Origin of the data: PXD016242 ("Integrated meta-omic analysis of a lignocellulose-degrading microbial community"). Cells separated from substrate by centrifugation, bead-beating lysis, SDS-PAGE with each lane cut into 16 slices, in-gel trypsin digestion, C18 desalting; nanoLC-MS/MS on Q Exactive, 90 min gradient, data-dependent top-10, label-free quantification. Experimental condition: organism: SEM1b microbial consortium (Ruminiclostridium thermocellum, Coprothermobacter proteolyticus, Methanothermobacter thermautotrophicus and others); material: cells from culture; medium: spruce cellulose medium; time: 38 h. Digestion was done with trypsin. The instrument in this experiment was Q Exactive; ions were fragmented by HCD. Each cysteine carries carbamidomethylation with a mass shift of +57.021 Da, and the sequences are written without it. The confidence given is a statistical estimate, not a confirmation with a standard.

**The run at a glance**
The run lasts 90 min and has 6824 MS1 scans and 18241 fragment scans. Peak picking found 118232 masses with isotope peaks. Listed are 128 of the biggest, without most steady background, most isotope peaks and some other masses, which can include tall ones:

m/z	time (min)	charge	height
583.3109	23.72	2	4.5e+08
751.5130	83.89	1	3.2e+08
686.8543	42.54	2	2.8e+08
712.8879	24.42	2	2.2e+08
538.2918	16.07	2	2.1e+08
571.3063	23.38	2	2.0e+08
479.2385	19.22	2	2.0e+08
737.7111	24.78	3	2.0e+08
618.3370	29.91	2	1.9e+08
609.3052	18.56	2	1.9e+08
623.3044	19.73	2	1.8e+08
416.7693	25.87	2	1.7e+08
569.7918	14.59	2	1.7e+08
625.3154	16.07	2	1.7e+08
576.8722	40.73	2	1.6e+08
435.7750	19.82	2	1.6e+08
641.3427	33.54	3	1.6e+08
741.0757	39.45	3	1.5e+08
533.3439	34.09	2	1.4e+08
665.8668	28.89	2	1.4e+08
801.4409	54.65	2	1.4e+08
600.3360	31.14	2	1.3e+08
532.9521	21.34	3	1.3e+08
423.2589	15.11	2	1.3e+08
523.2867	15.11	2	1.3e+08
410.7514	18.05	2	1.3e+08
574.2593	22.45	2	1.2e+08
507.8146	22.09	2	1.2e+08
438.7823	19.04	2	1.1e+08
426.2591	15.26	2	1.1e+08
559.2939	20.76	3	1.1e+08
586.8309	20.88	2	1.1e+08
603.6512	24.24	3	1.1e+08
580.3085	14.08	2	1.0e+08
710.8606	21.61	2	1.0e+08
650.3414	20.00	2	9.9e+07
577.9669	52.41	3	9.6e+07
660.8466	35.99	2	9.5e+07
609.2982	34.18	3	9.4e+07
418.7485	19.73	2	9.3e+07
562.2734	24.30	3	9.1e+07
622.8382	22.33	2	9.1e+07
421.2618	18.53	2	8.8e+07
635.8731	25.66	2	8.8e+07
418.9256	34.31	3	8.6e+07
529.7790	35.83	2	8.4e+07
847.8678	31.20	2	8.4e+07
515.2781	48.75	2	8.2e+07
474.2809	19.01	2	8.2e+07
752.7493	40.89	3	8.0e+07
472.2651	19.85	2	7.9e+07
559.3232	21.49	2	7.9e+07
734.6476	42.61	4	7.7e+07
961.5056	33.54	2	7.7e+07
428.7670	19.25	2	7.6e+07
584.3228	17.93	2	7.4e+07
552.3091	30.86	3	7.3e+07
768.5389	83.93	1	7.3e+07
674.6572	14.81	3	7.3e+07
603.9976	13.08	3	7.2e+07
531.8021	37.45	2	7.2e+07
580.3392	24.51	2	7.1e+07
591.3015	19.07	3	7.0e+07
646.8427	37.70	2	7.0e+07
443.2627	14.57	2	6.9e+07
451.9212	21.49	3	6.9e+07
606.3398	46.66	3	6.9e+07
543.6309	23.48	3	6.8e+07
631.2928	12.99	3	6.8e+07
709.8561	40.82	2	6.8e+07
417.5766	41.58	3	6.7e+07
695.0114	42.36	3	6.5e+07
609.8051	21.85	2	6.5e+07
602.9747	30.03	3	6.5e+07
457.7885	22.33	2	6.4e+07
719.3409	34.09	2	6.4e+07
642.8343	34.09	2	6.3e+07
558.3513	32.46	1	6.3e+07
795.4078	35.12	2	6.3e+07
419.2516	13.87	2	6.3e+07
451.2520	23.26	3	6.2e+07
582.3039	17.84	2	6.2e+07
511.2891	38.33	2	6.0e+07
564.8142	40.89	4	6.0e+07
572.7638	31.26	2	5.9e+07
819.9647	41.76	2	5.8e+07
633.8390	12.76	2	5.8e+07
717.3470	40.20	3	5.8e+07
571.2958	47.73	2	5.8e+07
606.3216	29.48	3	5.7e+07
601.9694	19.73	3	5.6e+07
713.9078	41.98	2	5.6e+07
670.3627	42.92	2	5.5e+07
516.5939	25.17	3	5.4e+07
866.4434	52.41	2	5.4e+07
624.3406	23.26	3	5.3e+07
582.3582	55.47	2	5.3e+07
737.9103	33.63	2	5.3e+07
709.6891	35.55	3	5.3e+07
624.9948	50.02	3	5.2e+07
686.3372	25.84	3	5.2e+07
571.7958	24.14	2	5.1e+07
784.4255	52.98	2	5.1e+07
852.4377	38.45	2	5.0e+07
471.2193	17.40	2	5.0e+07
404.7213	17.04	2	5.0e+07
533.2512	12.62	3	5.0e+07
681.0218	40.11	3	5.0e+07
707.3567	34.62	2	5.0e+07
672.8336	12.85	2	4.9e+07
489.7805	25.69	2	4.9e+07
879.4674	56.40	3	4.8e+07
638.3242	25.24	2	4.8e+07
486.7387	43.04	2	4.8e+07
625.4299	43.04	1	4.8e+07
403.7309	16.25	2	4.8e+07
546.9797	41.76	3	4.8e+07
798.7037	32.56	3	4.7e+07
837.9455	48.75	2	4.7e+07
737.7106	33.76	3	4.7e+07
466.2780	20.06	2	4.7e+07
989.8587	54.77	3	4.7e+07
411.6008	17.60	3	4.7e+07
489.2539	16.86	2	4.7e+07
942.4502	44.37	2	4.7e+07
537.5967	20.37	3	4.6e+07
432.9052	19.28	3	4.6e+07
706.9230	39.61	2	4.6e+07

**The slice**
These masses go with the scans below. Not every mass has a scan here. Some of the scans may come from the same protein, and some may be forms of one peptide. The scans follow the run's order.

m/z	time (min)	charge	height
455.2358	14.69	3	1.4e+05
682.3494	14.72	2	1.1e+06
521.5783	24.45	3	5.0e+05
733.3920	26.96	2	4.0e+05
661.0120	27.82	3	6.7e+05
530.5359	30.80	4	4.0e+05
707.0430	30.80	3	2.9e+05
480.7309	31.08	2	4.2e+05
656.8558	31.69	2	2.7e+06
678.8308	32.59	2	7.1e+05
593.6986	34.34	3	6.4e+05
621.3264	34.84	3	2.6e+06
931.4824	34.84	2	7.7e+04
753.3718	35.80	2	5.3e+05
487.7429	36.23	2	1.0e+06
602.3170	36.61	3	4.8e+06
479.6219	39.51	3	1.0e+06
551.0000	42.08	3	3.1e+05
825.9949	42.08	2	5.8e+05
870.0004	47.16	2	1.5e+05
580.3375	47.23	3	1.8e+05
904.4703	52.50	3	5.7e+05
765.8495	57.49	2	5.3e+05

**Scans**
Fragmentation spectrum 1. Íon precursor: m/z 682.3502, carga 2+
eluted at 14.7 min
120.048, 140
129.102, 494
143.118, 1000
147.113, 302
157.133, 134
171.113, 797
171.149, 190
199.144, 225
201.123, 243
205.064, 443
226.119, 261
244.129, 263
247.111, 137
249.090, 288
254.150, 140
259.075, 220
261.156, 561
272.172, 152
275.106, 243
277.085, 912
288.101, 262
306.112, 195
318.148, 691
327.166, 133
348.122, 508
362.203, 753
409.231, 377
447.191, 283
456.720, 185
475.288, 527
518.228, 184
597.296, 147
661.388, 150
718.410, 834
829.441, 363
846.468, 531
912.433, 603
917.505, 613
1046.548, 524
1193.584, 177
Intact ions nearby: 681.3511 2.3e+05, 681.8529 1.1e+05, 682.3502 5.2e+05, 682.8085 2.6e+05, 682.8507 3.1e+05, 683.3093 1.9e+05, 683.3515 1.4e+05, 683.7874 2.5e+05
Top hit: AVM[+15.9949]EAQGSVLTNK (confidence 99%)
Interpreted peaks:
120.048, 140 (none)
129.102, 494 (y1-H2O)
143.118, 1000 (a2)
147.113, 302 (y1)
157.133, 134 (none)
171.113, 797 (b2)
171.149, 190 (none)
199.144, 225 (none)
201.123, 243 (none)
205.064, 443 (none)
226.119, 261 (none)
244.129, 263 (y2-NH3)
247.111, 137 (internal VM[+15.9949])
249.090, 288 (internal M[+15.9949]E-CO)
254.150, 140 (b3-CH4SO)
259.075, 220 (internal M[+15.9949]E-H2O)
261.156, 561 (y2)
272.172, 152 (none)
275.106, 243 (none)
277.085, 912 (internal M[+15.9949]E)
288.101, 262 (none)
306.112, 195 (none)
318.148, 691 (b3)
327.166, 133 (none)
348.122, 508 (internal M[+15.9949]EA)
362.203, 753 (y3)
409.231, 377 (none)
447.191, 283 (b4)
456.720, 185 (none)
475.288, 527 (y4)
518.228, 184 (b5)
597.296, 147 (y11²⁺)
661.388, 150 (y6)
718.410, 834 (y7)
829.441, 363 (y8-NH3)
846.468, 531 (y8)
912.433, 603 (none)
917.505, 613 (y9)
1046.548, 524 (y10)
1193.584, 177 (y11)

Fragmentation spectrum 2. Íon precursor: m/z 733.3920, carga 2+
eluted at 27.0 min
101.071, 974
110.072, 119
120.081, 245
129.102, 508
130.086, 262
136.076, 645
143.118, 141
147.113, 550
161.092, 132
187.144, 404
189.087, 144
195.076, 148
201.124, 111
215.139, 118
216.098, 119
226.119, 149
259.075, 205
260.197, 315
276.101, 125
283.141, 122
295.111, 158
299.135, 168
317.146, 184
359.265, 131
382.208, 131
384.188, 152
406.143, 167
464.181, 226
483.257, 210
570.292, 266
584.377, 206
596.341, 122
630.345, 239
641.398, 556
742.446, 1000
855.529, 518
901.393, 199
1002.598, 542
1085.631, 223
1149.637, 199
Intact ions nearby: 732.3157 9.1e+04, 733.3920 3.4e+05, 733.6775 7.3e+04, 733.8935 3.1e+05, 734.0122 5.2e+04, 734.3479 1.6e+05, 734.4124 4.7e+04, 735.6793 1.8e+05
Top hit: TSQM[+15.9949]FITGPQVIK (confidence 99%)
Interpreted peaks:
101.071, 974 (immonium Q)
110.072, 119 (none)
120.081, 245 (immonium F)
129.102, 508 (y1-H2O)
130.086, 262 (y1-NH3)
136.076, 645 (none)
143.118, 141 (none)
147.113, 550 (y1)
161.092, 132 (a2)
187.144, 404 (internal IT-CO)
189.087, 144 (b2)
195.076, 148 (none)
201.124, 111 (none)
215.139, 118 (internal IT)
216.098, 119 (internal SQ)
226.119, 149 (internal PQ)
259.075, 205 (none)
260.197, 315 (y2)
276.101, 125 (internal QM[+15.9949])
283.141, 122 (internal GPQ)
295.111, 158 (internal M[+15.9949]F)
299.135, 168 (b3-H2O)
317.146, 184 (b3)
359.265, 131 (y3)
382.208, 131 (internal GPQV)
384.188, 152 (internal TGPQ)
406.143, 167 (none)
464.181, 226 (b4)
483.257, 210 (none)
570.292, 266 (none)
584.377, 206 (y5)
596.341, 122 (none)
630.345, 239 (y11-H2O²⁺)
641.398, 556 (y6)
742.446, 1000 (y7)
855.529, 518 (y8)
901.393, 199 (none)
1002.598, 542 (y9)
1085.631, 223 (y10-CH4SO)
1149.637, 199 (y10)

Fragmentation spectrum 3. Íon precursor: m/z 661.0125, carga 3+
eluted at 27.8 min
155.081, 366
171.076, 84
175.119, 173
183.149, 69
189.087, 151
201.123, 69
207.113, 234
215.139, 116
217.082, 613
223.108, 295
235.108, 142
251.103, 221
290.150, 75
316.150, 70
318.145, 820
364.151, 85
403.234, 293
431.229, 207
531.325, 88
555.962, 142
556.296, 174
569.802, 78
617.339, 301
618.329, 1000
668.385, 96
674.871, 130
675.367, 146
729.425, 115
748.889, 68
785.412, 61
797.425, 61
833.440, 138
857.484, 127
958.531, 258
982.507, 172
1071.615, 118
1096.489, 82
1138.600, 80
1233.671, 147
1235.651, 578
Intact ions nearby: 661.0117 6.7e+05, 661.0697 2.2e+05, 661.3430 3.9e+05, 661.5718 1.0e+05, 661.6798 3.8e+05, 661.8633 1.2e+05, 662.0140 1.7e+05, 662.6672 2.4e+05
Top hit: TDVPGYLPGVGQEHSGVIR (confidence 99%)
Interpreted peaks:
155.081, 366 (internal PG)
171.076, 84 (none)
175.119, 173 (y1)
183.149, 69 (none)
189.087, 151 (a2)
201.123, 69 (none)
207.113, 234 (none)
215.139, 116 (none)
217.082, 613 (b2)
223.108, 295 (none)
235.108, 142 (none)
251.103, 221 (none)
290.150, 75 (none)
316.150, 70 (b3)
318.145, 820 (internal PGY)
364.151, 85 (none)
403.234, 293 (none)
431.229, 207 (internal PGYL)
531.325, 88 (y5)
555.962, 142 (y16³⁺)
556.296, 174 (y16³⁺ iso1)
569.802, 78 (y11²⁺)
617.339, 301 (none)
618.329, 1000 (y12²⁺)
668.385, 96 (y6)
674.871, 130 (y13²⁺)
675.367, 146 (y13²⁺ iso1)
729.425, 115 (none)
748.889, 68 (none)
785.412, 61 (none)
797.425, 61 (y7)
833.440, 138 (y16²⁺)
857.484, 127 (none)
958.531, 258 (none)
982.507, 172 (y9)
1071.615, 118 (none)
1096.489, 82 (none)
1138.600, 80 (y11)
1233.671, 147 (none)
1235.651, 578 (y12)

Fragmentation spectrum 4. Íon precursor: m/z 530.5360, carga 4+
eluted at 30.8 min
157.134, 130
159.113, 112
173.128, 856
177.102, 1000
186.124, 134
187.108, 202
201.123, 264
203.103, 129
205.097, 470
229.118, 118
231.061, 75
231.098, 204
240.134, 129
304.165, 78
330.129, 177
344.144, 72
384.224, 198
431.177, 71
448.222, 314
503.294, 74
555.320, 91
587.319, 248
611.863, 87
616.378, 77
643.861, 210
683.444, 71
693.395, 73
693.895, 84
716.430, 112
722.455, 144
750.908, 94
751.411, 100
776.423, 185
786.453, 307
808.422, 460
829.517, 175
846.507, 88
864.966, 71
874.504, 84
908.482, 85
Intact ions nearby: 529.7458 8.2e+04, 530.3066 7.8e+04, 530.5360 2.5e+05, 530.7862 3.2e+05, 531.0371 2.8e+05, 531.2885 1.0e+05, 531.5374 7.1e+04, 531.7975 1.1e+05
Top hit: GFVSIDDVIDSGKPLKPGM[+15.9949]K (confidence 99%)
Interpreted peaks:
157.134, 130 (none)
159.113, 112 (internal VS-CO)
173.128, 856 (internal SI-CO)
177.102, 1000 (a2)
186.124, 134 (internal GK)
187.108, 202 (internal VS)
201.123, 264 (internal SI)
203.103, 129 (none)
205.097, 470 (b2)
229.118, 118 (internal ID)
231.061, 75 (internal DD)
231.098, 204 (none)
240.134, 129 (none)
304.165, 78 (b3)
330.129, 177 (internal DDV)
344.144, 72 (internal IDD)
384.224, 198 (y4-CH4SO)
431.177, 71 (internal SIDD)
448.222, 314 (y4)
503.294, 74 (none)
555.320, 91 (y11-CH4SO²⁺)
587.319, 248 (y11²⁺)
611.863, 87 (y12-CH4SO²⁺)
616.378, 77 (none)
643.861, 210 (y12²⁺)
683.444, 71 (none)
693.395, 73 (y13²⁺)
693.895, 84 (y13²⁺ iso1)
716.430, 112 (none)
722.455, 144 (y7-CH4SO)
750.908, 94 (y14²⁺)
751.411, 100 (y14²⁺ iso1)
776.423, 185 (y15-CH4SO²⁺)
786.453, 307 (y7)
808.422, 460 (y15²⁺)
829.517, 175 (none)
846.507, 88 (none)
864.966, 71 (y16²⁺)
874.504, 84 (none)
908.482, 85 (y17²⁺)

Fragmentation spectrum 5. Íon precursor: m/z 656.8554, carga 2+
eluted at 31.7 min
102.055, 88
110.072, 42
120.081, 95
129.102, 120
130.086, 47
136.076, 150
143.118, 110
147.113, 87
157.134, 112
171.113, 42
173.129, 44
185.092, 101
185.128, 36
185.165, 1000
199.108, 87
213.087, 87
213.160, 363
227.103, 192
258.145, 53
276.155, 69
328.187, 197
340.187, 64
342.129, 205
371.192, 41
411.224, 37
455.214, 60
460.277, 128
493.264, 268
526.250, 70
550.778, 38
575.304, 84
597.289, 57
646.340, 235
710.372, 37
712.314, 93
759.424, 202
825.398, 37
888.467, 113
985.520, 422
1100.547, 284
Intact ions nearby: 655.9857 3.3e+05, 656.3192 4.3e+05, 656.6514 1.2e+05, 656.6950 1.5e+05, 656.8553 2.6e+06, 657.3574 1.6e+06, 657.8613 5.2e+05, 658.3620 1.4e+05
Top hit: LVDPEIADAIEK (confidence 99%)
Interpreted peaks:
102.055, 88 (immonium E)
110.072, 42 (none)
120.081, 95 (none)
129.102, 120 (y1-H2O)
130.086, 47 (y1-NH3)
136.076, 150 (none)
143.118, 110 (none)
147.113, 87 (y1)
157.134, 112 (internal IA-CO)
171.113, 42 (none)
173.129, 44 (none)
185.092, 101 (internal DP-CO)
185.128, 36 (internal IA)
185.165, 1000 (a2)
199.108, 87 (internal PE-CO)
213.087, 87 (internal DP)
213.160, 363 (b2)
227.103, 192 (internal PE)
258.145, 53 (y2-H2O)
276.155, 69 (y2)
328.187, 197 (b3)
340.187, 64 (internal PEI)
342.129, 205 (internal DPE)
371.192, 41 (internal IADA)
411.224, 37 (internal PEIA)
455.214, 60 (internal DPEI)
460.277, 128 (y4)
493.264, 268 (y9²⁺)
526.250, 70 (internal PEIAD)
550.778, 38 (y10²⁺)
575.304, 84 (y5)
597.289, 57 (internal PEIADA)
646.340, 235 (y6)
710.372, 37 (none)
712.314, 93 (none)
759.424, 202 (y7)
825.398, 37 (none)
888.467, 113 (y8)
985.520, 422 (y9)
1100.547, 284 (y10)

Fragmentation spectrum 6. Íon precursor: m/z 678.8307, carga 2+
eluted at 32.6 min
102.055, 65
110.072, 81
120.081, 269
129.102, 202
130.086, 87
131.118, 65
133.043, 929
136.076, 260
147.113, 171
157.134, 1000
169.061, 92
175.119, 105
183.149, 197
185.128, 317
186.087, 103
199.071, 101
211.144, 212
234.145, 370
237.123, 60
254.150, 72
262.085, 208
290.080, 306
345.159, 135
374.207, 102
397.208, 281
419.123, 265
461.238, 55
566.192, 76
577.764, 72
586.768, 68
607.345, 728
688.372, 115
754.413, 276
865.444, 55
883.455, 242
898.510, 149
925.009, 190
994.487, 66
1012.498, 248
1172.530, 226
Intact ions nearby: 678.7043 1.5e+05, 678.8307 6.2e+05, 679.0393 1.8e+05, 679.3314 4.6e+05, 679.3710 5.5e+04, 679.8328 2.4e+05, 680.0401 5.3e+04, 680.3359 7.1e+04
Top hit: ALCEQ[+0.9840]FPLYSK (confidence 99%)
Interpreted peaks:
102.055, 65 (immonium E)
110.072, 81 (none)
120.081, 269 (immonium F)
129.102, 202 (y1-H2O)
130.086, 87 (y1-NH3)
131.118, 65 (none)
133.043, 929 (immonium C(cam))
136.076, 260 (immonium Y)
147.113, 171 (y1)
157.134, 1000 (a2)
169.061, 92 (none)
175.119, 105 (none)
183.149, 197 (internal PL-CO)
185.128, 317 (b2)
186.087, 103 (none)
199.071, 101 (none)
211.144, 212 (internal PL)
234.145, 370 (y2)
237.123, 60 (none)
254.150, 72 (none)
262.085, 208 (internal CE-CO)
290.080, 306 (internal CE)
345.159, 135 (b3)
374.207, 102 (internal PLY)
397.208, 281 (y3)
419.123, 265 (internal CEQ[+0.9840])
461.238, 55 (internal PLYS)
566.192, 76 (internal CEQ[+0.9840]F)
577.764, 72 (y9-H2O²⁺)
586.768, 68 (y9²⁺)
607.345, 728 (y5)
688.372, 115 (none)
754.413, 276 (y6)
865.444, 55 (y7-H2O)
883.455, 242 (y7)
898.510, 149 (none)
925.009, 190 (none)
994.487, 66 (y8-H2O)
1012.498, 248 (y8)
1172.530, 226 (y9)

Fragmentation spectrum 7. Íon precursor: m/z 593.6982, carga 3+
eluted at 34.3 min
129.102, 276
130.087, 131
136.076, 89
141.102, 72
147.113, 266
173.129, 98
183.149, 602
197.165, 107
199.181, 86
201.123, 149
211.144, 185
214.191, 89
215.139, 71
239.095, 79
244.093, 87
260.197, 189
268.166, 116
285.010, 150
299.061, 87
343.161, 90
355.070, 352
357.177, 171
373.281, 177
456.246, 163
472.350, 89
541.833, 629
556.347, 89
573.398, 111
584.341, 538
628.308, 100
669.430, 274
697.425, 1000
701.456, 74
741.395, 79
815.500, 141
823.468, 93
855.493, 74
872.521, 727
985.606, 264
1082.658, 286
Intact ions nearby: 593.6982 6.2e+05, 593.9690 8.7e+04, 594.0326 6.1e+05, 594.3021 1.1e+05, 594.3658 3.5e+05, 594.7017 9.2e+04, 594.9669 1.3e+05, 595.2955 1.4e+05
Top hit: KIVDAGIPLGNQTVLLK (confidence 99%)
Interpreted peaks:
129.102, 276 (y1-H2O)
130.087, 131 (y1-NH3)
136.076, 89 (none)
141.102, 72 (none)
147.113, 266 (y1)
173.129, 98 (internal TV-CO)
183.149, 602 (internal IP-CO)
197.165, 107 (none)
199.181, 86 (none)
201.123, 149 (internal TV)
211.144, 185 (internal IP)
214.191, 89 (a2)
215.139, 71 (none)
239.095, 79 (none)
244.093, 87 (internal DAG)
260.197, 189 (y2)
268.166, 116 (internal GIP)
285.010, 150 (none)
299.061, 87 (none)
343.161, 90 (internal VDAG)
355.070, 352 (none)
357.177, 171 (internal DAGI)
373.281, 177 (y3)
456.246, 163 (none)
472.350, 89 (y4)
541.833, 629 (y10²⁺)
556.347, 89 (a6)
573.398, 111 (y5)
584.341, 538 (b6)
628.308, 100 (none)
669.430, 274 (a7)
697.425, 1000 (b7)
701.456, 74 (y6)
741.395, 79 (none)
815.500, 141 (y7)
823.468, 93 (none)
855.493, 74 (y8-NH3)
872.521, 727 (y8)
985.606, 264 (y9)
1082.658, 286 (y10)

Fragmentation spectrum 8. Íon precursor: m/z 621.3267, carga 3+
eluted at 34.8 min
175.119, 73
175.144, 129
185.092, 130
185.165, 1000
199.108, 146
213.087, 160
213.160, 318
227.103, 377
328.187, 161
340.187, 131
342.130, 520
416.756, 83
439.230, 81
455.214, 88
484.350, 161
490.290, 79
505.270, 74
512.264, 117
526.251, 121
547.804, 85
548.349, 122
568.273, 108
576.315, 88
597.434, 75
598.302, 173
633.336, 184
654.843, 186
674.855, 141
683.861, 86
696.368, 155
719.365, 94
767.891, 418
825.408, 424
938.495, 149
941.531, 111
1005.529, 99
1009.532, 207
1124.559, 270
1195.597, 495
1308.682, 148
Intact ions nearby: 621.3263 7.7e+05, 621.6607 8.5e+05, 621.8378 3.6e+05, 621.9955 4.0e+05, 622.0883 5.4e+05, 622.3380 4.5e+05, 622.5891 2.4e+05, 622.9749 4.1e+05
Relative to scan 5, this peptide measures about 549.26 Da heavier. Shared peaks include scan 5's b2 and b3. Shifted by that mass: scan 5's y1 to 696.368 (y5 here), y2 to 825.408 (y6 here), y4 to 1009.532 (y8 here), y5 to 1124.559 (y9 here), y6 to 1195.597 (y10 here).
Top hit: LVDPEIADAIEKETYR (confidence 99%)
Interpreted peaks:
175.119, 73 (y1)
175.144, 129 (none)
185.092, 130 (internal DP-CO)
185.165, 1000 (a2)
199.108, 146 (internal PE-CO)
213.087, 160 (internal DP)
213.160, 318 (b2)
227.103, 377 (internal PE)
328.187, 161 (b3)
340.187, 131 (internal PEI)
342.130, 520 (internal DPE)
416.756, 83 (none)
439.230, 81 (y3)
455.214, 88 (internal DPEI)
484.350, 161 (none)
490.290, 79 (none)
505.270, 74 (y8²⁺)
512.264, 117 (y13³⁺)
526.251, 121 (internal PEIAD)
547.804, 85 (none)
548.349, 122 (none)
568.273, 108 (y4)
576.315, 88 (none)
597.434, 75 (none)
598.302, 173 (y10²⁺)
633.336, 184 (none)
654.843, 186 (y11²⁺)
674.855, 141 (none)
683.861, 86 (none)
696.368, 155 (y5)
719.365, 94 (y12²⁺)
767.891, 418 (y13²⁺)
825.408, 424 (y6)
938.495, 149 (y7)
941.531, 111 (none)
1005.529, 99 (none)
1009.532, 207 (y8)
1124.559, 270 (y9)
1195.597, 495 (y10)
1308.682, 148 (y11)

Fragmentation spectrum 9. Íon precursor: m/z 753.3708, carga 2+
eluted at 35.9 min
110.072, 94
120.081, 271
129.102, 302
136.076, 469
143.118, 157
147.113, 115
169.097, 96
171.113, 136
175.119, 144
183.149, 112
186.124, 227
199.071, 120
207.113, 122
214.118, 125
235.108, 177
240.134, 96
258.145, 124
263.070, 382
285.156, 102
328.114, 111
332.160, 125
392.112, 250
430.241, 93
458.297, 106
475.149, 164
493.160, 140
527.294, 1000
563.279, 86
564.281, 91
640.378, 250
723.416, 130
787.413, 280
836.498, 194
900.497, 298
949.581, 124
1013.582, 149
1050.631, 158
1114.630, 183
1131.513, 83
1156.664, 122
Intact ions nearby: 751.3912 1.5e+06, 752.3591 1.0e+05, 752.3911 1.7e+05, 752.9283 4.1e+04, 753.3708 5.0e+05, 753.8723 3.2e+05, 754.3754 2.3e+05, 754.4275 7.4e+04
Top hit: M[+15.9949]DETLLM[+15.9949]IPGPTR (confidence 99%)
Interpreted peaks:
110.072, 94 (none)
120.081, 271 (none)
129.102, 302 (none)
136.076, 469 (none)
143.118, 157 (none)
147.113, 115 (none)
169.097, 96 (none)
171.113, 136 (none)
175.119, 144 (y1)
183.149, 112 (none)
186.124, 227 (none)
199.071, 120 (b2-CH4SO)
207.113, 122 (none)
214.118, 125 (none)
235.108, 177 (none)
240.134, 96 (none)
258.145, 124 (none)
263.070, 382 (b2)
285.156, 102 (none)
328.114, 111 (b3-CH4SO)
332.160, 125 (none)
392.112, 250 (b3)
430.241, 93 (y4)
458.297, 106 (none)
475.149, 164 (b4-H2O)
493.160, 140 (b4)
527.294, 1000 (y5)
563.279, 86 (none)
564.281, 91 (none)
640.378, 250 (y6)
723.416, 130 (y7-CH4SO)
787.413, 280 (y7)
836.498, 194 (y8-CH4SO)
900.497, 298 (y8)
949.581, 124 (y9-CH4SO)
1013.582, 149 (y9)
1050.631, 158 (y10-CH4SO)
1114.630, 183 (y10)
1131.513, 83 (none)
1156.664, 122 (none)

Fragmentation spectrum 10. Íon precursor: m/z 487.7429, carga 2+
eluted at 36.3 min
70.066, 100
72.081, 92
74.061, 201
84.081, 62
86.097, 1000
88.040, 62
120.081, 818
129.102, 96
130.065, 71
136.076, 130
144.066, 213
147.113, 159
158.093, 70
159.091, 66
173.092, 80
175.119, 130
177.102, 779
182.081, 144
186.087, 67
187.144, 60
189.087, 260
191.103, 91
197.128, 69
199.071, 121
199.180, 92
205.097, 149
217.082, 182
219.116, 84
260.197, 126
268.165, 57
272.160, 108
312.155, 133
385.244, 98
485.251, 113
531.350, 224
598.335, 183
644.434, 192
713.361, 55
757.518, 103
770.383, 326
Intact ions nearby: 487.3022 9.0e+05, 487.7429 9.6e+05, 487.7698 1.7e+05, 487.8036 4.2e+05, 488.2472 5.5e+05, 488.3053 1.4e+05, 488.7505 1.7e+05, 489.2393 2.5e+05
Top hit: GFGDIFYR (confidence 99%)
Interpreted peaks:
70.066, 100 (none)
72.081, 92 (none)
74.061, 201 (none)
84.081, 62 (none)
86.097, 1000 (immonium L/I)
88.040, 62 (immonium D)
120.081, 818 (immonium F)
129.102, 96 (none)
130.065, 71 (none)
136.076, 130 (immonium Y)
144.066, 213 (none)
147.113, 159 (none)
158.093, 70 (y1-NH3)
159.091, 66 (none)
173.092, 80 (none)
175.119, 130 (y1)
177.102, 779 (a2)
182.081, 144 (none)
186.087, 67 (none)
187.144, 60 (none)
189.087, 260 (none)
191.103, 91 (none)
197.128, 69 (none)
199.071, 121 (none)
199.180, 92 (none)
205.097, 149 (b2)
217.082, 182 (none)
219.116, 84 (none)
260.197, 126 (none)
268.165, 57 (none)
272.160, 108 (none)
312.155, 133 (none)
385.244, 98 (none)
485.251, 113 (y3)
531.350, 224 (none)
598.335, 183 (y4)
644.434, 192 (none)
713.361, 55 (y5)
757.518, 103 (none)
770.383, 326 (y6)

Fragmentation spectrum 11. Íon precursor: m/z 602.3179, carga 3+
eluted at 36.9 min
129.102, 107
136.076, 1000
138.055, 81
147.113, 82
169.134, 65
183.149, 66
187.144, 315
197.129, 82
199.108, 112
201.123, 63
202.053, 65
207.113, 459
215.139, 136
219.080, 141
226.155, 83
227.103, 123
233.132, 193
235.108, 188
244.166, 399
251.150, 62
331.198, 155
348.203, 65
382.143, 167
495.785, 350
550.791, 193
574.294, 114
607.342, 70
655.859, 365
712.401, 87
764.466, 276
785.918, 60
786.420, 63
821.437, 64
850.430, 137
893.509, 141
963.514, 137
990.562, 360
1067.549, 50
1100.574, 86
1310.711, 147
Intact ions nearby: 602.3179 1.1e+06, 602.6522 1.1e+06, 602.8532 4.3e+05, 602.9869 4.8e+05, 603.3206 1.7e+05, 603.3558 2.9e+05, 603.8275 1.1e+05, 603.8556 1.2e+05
Top hit: YAM[+15.9949]LPLHLNEYLSPK (confidence 75%)
Interpreted peaks:
129.102, 107 (y1-H2O)
136.076, 1000 (immonium Y)
138.055, 81 (none)
147.113, 82 (y1)
169.134, 65 (none)
183.149, 66 (none)
187.144, 315 (none)
197.129, 82 (none)
199.108, 112 (none)
201.123, 63 (internal LS)
202.053, 65 (none)
207.113, 459 (a2)
215.139, 136 (none)
219.080, 141 (internal AM[+15.9949])
226.155, 83 (y2-H2O)
227.103, 123 (none)
233.132, 193 (none)
235.108, 188 (b2)
244.166, 399 (y2)
251.150, 62 (internal LH)
331.198, 155 (y3)
348.203, 65 (internal PLH)
382.143, 167 (b3)
495.785, 350 (none)
550.791, 193 (y9²⁺)
574.294, 114 (none)
607.342, 70 (y5)
655.859, 365 (y11²⁺)
712.401, 87 (y12²⁺)
764.466, 276 (none)
785.918, 60 (y13²⁺)
786.420, 63 (y13²⁺ iso1)
821.437, 64 (y14²⁺)
850.430, 137 (y7)
893.509, 141 (none)
963.514, 137 (y8)
990.562, 360 (none)
1067.549, 50 (none)
1100.574, 86 (y9)
1310.711, 147 (y11)

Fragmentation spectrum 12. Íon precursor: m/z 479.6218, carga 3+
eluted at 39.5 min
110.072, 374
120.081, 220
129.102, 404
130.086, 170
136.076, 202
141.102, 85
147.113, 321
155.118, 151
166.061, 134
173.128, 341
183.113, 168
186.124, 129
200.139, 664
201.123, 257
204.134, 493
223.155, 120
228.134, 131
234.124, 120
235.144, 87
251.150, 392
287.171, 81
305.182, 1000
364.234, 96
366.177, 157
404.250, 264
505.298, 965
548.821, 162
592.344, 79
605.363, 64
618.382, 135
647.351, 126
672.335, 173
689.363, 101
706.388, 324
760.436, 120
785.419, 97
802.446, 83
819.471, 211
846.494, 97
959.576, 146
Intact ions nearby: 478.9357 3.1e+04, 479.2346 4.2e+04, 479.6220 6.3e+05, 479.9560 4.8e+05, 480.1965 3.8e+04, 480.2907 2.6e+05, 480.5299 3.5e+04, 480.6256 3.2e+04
Top hit: NLLHLDLITVTGK (confidence 99%)
Interpreted peaks:
110.072, 374 (immonium H)
120.081, 220 (none)
129.102, 404 (y1-H2O)
130.086, 170 (y1-NH3)
136.076, 202 (none)
141.102, 85 (none)
147.113, 321 (y1)
155.118, 151 (none)
166.061, 134 (none)
173.128, 341 (internal TV-CO)
183.113, 168 (internal TV-H2O)
186.124, 129 (y2-H2O)
200.139, 664 (a2)
201.123, 257 (internal TV)
204.134, 493 (y2)
223.155, 120 (internal LH-CO)
228.134, 131 (b2)
234.124, 120 (none)
235.144, 87 (none)
251.150, 392 (internal LH)
287.171, 81 (y3-H2O)
305.182, 1000 (y3)
364.234, 96 (internal LLH)
366.177, 157 (internal HLD)
404.250, 264 (y4)
505.298, 965 (y5)
548.821, 162 (y10²⁺)
592.344, 79 (none)
605.363, 64 (y11²⁺)
618.382, 135 (y6)
647.351, 126 (none)
672.335, 173 (none)
689.363, 101 (b6-NH3)
706.388, 324 (b6)
760.436, 120 (none)
785.419, 97 (none)
802.446, 83 (b7-NH3)
819.471, 211 (b7)
846.494, 97 (y8)
959.576, 146 (y9)

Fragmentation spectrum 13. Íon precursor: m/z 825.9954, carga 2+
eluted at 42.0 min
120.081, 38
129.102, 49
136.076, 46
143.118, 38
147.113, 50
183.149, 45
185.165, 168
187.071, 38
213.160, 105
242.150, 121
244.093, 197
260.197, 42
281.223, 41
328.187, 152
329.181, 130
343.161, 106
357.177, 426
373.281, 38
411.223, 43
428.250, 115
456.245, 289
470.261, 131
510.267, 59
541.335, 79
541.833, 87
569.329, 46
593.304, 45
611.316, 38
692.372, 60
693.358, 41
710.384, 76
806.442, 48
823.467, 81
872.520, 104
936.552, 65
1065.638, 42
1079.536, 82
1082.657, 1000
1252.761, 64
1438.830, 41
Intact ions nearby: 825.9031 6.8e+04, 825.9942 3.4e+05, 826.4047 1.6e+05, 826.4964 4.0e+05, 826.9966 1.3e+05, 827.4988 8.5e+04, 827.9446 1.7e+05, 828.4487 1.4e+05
Relative to scan 7, this peptide measures about 128.10 Da lighter. The peaks in common include that scan's y1, y2, y3, y8, y10 and y10²⁺. Moved by the same mass: scan 7's b6 to 456.245 (b5 here), b7 to 569.329 (b6 here).
Top hit: IVDAGIPLGNQTVLLK (confidence 99%)
Interpreted peaks:
120.081, 38 (none)
129.102, 49 (y1-H2O)
136.076, 46 (none)
143.118, 38 (none)
147.113, 50 (y1)
183.149, 45 (none)
185.165, 168 (a2)
187.071, 38 (internal DA)
213.160, 105 (b2)
242.150, 121 (internal AGI)
244.093, 197 (internal DAG)
260.197, 42 (y2)
281.223, 41 (none)
328.187, 152 (b3)
329.181, 130 (internal QTV)
343.161, 106 (internal VDAG)
357.177, 426 (internal DAGI)
373.281, 38 (y3)
411.223, 43 (none)
428.250, 115 (y8-NH3²⁺)
456.245, 289 (b5)
470.261, 131 (none)
510.267, 59 (internal PLGNQ)
541.335, 79 (a6)
541.833, 87 (y10²⁺)
569.329, 46 (b6)
593.304, 45 (none)
611.316, 38 (internal PLGNQT)
692.372, 60 (none)
693.358, 41 (none)
710.384, 76 (none)
806.442, 48 (none)
823.467, 81 (none)
872.520, 104 (y8)
936.552, 65 (none)
1065.638, 42 (y10-NH3)
1079.536, 82 (none)
1082.657, 1000 (y10)
1252.761, 64 (y12)
1438.830, 41 (y14)

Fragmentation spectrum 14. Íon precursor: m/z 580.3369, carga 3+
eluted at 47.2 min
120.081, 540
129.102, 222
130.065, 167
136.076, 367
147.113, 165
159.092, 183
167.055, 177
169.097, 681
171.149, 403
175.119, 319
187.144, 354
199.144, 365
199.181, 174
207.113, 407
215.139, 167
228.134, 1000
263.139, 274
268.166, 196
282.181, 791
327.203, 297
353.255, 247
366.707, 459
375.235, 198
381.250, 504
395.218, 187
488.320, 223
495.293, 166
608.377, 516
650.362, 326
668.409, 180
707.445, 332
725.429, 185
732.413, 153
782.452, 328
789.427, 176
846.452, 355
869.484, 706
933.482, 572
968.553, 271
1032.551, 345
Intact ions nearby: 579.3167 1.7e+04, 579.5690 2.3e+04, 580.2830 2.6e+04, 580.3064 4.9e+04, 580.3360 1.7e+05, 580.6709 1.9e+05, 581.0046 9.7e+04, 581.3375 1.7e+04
Top hit: INVPAIVVSGGPM[+15.9949]LSLR (confidence 99%)
Interpreted peaks:
120.081, 540 (none)
129.102, 222 (none)
130.065, 167 (none)
136.076, 367 (none)
147.113, 165 (none)
159.092, 183 (none)
167.055, 177 (none)
169.097, 681 (none)
171.149, 403 (none)
175.119, 319 (y1)
187.144, 354 (none)
199.144, 365 (none)
199.181, 174 (none)
207.113, 407 (none)
215.139, 167 (none)
228.134, 1000 (b2)
263.139, 274 (none)
268.166, 196 (internal VPA)
282.181, 791 (internal PAI)
327.203, 297 (b3)
353.255, 247 (none)
366.707, 459 (y6²⁺)
375.235, 198 (y3)
381.250, 504 (internal VPAI)
395.218, 187 (y7²⁺)
488.320, 223 (y4)
495.293, 166 (b5)
608.377, 516 (b6)
650.362, 326 (none)
668.409, 180 (y6-CH4SO)
707.445, 332 (b7)
725.429, 185 (y7-CH4SO)
732.413, 153 (y6)
782.452, 328 (y8-CH4SO)
789.427, 176 (y7)
846.452, 355 (y8)
869.484, 706 (y9-CH4SO)
933.482, 572 (y9)
968.553, 271 (y10-CH4SO)
1032.551, 345 (y10)

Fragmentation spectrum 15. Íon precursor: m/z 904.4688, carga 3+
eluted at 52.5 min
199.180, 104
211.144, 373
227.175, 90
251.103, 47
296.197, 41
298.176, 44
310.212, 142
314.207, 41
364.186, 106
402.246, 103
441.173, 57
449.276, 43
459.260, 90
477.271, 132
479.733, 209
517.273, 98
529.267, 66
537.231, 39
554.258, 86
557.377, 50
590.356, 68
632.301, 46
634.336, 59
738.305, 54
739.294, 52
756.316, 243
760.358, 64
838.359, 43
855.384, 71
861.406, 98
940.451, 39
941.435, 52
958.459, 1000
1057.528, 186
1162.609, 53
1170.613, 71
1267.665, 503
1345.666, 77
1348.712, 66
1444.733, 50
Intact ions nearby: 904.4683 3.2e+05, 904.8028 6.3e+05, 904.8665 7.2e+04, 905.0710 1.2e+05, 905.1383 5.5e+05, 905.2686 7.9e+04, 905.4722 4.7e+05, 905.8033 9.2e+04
Top hit: LISYLPDNNLSDVPIVPTQDDINR (confidence 99%)
Interpreted peaks:
199.180, 104 (a2)
211.144, 373 (internal LP)
227.175, 90 (b2)
251.103, 47 (internal SY)
296.197, 41 (b3-H2O)
298.176, 44 (internal VPT)
310.212, 142 (internal VPI)
314.207, 41 (b3)
364.186, 106 (internal ISY)
402.246, 103 (y3)
441.173, 57 (internal PDNN)
449.276, 43 (a4)
459.260, 90 (b4-H2O)
477.271, 132 (b4)
479.733, 209 (y8²⁺)
517.273, 98 (y4)
529.267, 66 (y9²⁺)
537.231, 39 (none)
554.258, 86 (internal PDNNL)
557.377, 50 (none)
590.356, 68 (b5)
632.301, 46 (y5)
634.336, 59 (y11²⁺)
738.305, 54 (none)
739.294, 52 (none)
756.316, 243 (none)
760.358, 64 (y6)
838.359, 43 (none)
855.384, 71 (none)
861.406, 98 (y7)
940.451, 39 (y8-H2O)
941.435, 52 (y8-NH3)
958.459, 1000 (y8)
1057.528, 186 (y9)
1162.609, 53 (none)
1170.613, 71 (y10)
1267.665, 503 (y11)
1345.666, 77 (b12)
1348.712, 66 (y12-H2O)
1444.733, 50 (b13)

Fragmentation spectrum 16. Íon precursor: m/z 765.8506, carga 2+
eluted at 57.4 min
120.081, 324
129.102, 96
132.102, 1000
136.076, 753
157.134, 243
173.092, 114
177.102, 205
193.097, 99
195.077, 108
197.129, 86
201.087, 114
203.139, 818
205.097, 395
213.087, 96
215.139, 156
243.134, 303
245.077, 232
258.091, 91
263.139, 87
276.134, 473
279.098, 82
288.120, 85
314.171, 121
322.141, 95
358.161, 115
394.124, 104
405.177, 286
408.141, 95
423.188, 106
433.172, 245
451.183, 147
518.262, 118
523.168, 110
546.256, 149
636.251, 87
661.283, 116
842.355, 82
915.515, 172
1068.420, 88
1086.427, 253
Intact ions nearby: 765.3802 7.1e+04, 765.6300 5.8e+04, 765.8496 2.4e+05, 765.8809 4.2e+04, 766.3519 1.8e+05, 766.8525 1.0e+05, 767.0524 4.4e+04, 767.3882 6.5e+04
Top hit: ETGYIDYDELEAL (confidence 99%)
Interpreted peaks:
120.081, 324 (none)
129.102, 96 (none)
132.102, 1000 (y1)
136.076, 753 (immonium Y)
157.134, 243 (none)
173.092, 114 (internal EA-CO)
177.102, 205 (none)
193.097, 99 (none)
195.077, 108 (none)
197.129, 86 (none)
201.087, 114 (internal EA)
203.139, 818 (y2)
205.097, 395 (none)
213.087, 96 (b2-H2O)
215.139, 156 (internal EL-CO)
243.134, 303 (internal EL)
245.077, 232 (internal DE)
258.091, 91 (none)
263.139, 87 (none)
276.134, 473 (none)
279.098, 82 (internal DY)
288.120, 85 (b3)
314.171, 121 (y3-H2O)
322.141, 95 (internal TGY)
358.161, 115 (internal DEL)
394.124, 104 (internal DYD)
405.177, 286 (none)
408.141, 95 (internal YDE)
423.188, 106 (a4)
433.172, 245 (b4-H2O)
451.183, 147 (b4)
518.262, 118 (none)
523.168, 110 (internal DYDE)
546.256, 149 (b5-H2O)
636.251, 87 (none)
661.283, 116 (b6-H2O)
842.355, 82 (b7)
915.515, 172 (none)
1068.420, 88 (b9-H2O)
1086.427, 253 (b9)

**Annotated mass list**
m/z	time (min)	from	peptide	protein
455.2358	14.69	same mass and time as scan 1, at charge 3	AVM[+15.9949]EAQGSVLTNK	glyA
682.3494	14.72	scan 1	AVM[+15.9949]EAQGSVLTNK	glyA
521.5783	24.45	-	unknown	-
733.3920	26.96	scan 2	TSQM[+15.9949]FITGPQVIK	Carboxyl transferase (A3DDA5)
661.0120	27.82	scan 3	TDVPGYLPGVGQEHSGVIR	Carboxyl transferase (A3DDA5)
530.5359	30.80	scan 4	GFVSIDDVIDSGKPLKPGM[+15.9949]K	M18 family aminopeptidase (A3DDD2)
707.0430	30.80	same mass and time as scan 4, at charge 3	GFVSIDDVIDSGKPLKPGM[+15.9949]K	M18 family aminopeptidase (A3DDD2)
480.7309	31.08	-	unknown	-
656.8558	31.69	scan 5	LVDPEIADAIEK	glyA
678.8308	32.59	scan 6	ALCEQ[+0.9840]FPLYSK	glyA
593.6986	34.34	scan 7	KIVDAGIPLGNQTVLLK	kamA2
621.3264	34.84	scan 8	LVDPEIADAIEKETYR	glyA
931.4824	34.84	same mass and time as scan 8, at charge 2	LVDPEIADAIEKETYR	glyA
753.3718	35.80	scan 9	M[+15.9949]DETLLM[+15.9949]IPGPTR	Alanine--glyoxylate aminotransferase family protein (A0A7J4MWL7)
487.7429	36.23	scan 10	GFGDIFYR	Carboxyl transferase (A3DDA5)
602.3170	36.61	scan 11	YAM[+15.9949]LPLHLNEYLSPK (uncertain)	-
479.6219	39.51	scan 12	NLLHLDLITVTGK	ilvD
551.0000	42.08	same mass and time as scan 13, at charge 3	IVDAGIPLGNQTVLLK	kamA2
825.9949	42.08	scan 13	IVDAGIPLGNQTVLLK	kamA2
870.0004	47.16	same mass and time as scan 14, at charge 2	INVPAIVVSGGPM[+15.9949]LSLR	ilvD
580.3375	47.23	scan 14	INVPAIVVSGGPM[+15.9949]LSLR	ilvD
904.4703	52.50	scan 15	LISYLPDNNLSDVPIVPTQDDINR	Carboxyl transferase (A3DDA5)
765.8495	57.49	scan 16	ETGYIDYDELEAL	glyA

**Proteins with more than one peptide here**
- Scans 1, 5, 6, 8 and 16: 5 peptides of Serine hydroxymethyltransferase (glyA, F4LR98, Tepidanaerobacter acetatoxydans). These scans cover residues 6-21, 38-50, 146-158 and 402-412 of its 412 residues.
- Scans 2, 3, 10 and 15: 4 peptides of Carboxyl transferase (Cthe_0699, A3DDA5, Acetivibrio thermocellus). These scans cover residues 144-151, 189-201, 243-266 and 361-379 of its 516 residues.
- Scans 7 and 13: 2 peptides of L-lysine 2,3-aminomutase (kamA2, L7VP84, Thermoclostridium stercorarium). These scans cover residues 248-264 of its 370 residues.
- Scans 12 and 14: 2 peptides of Dihydroxy-acid dehydratase (ilvD, A3DIY3, Acetivibrio thermocellus). These scans cover residues 133-149 and 331-343 of its 554 residues.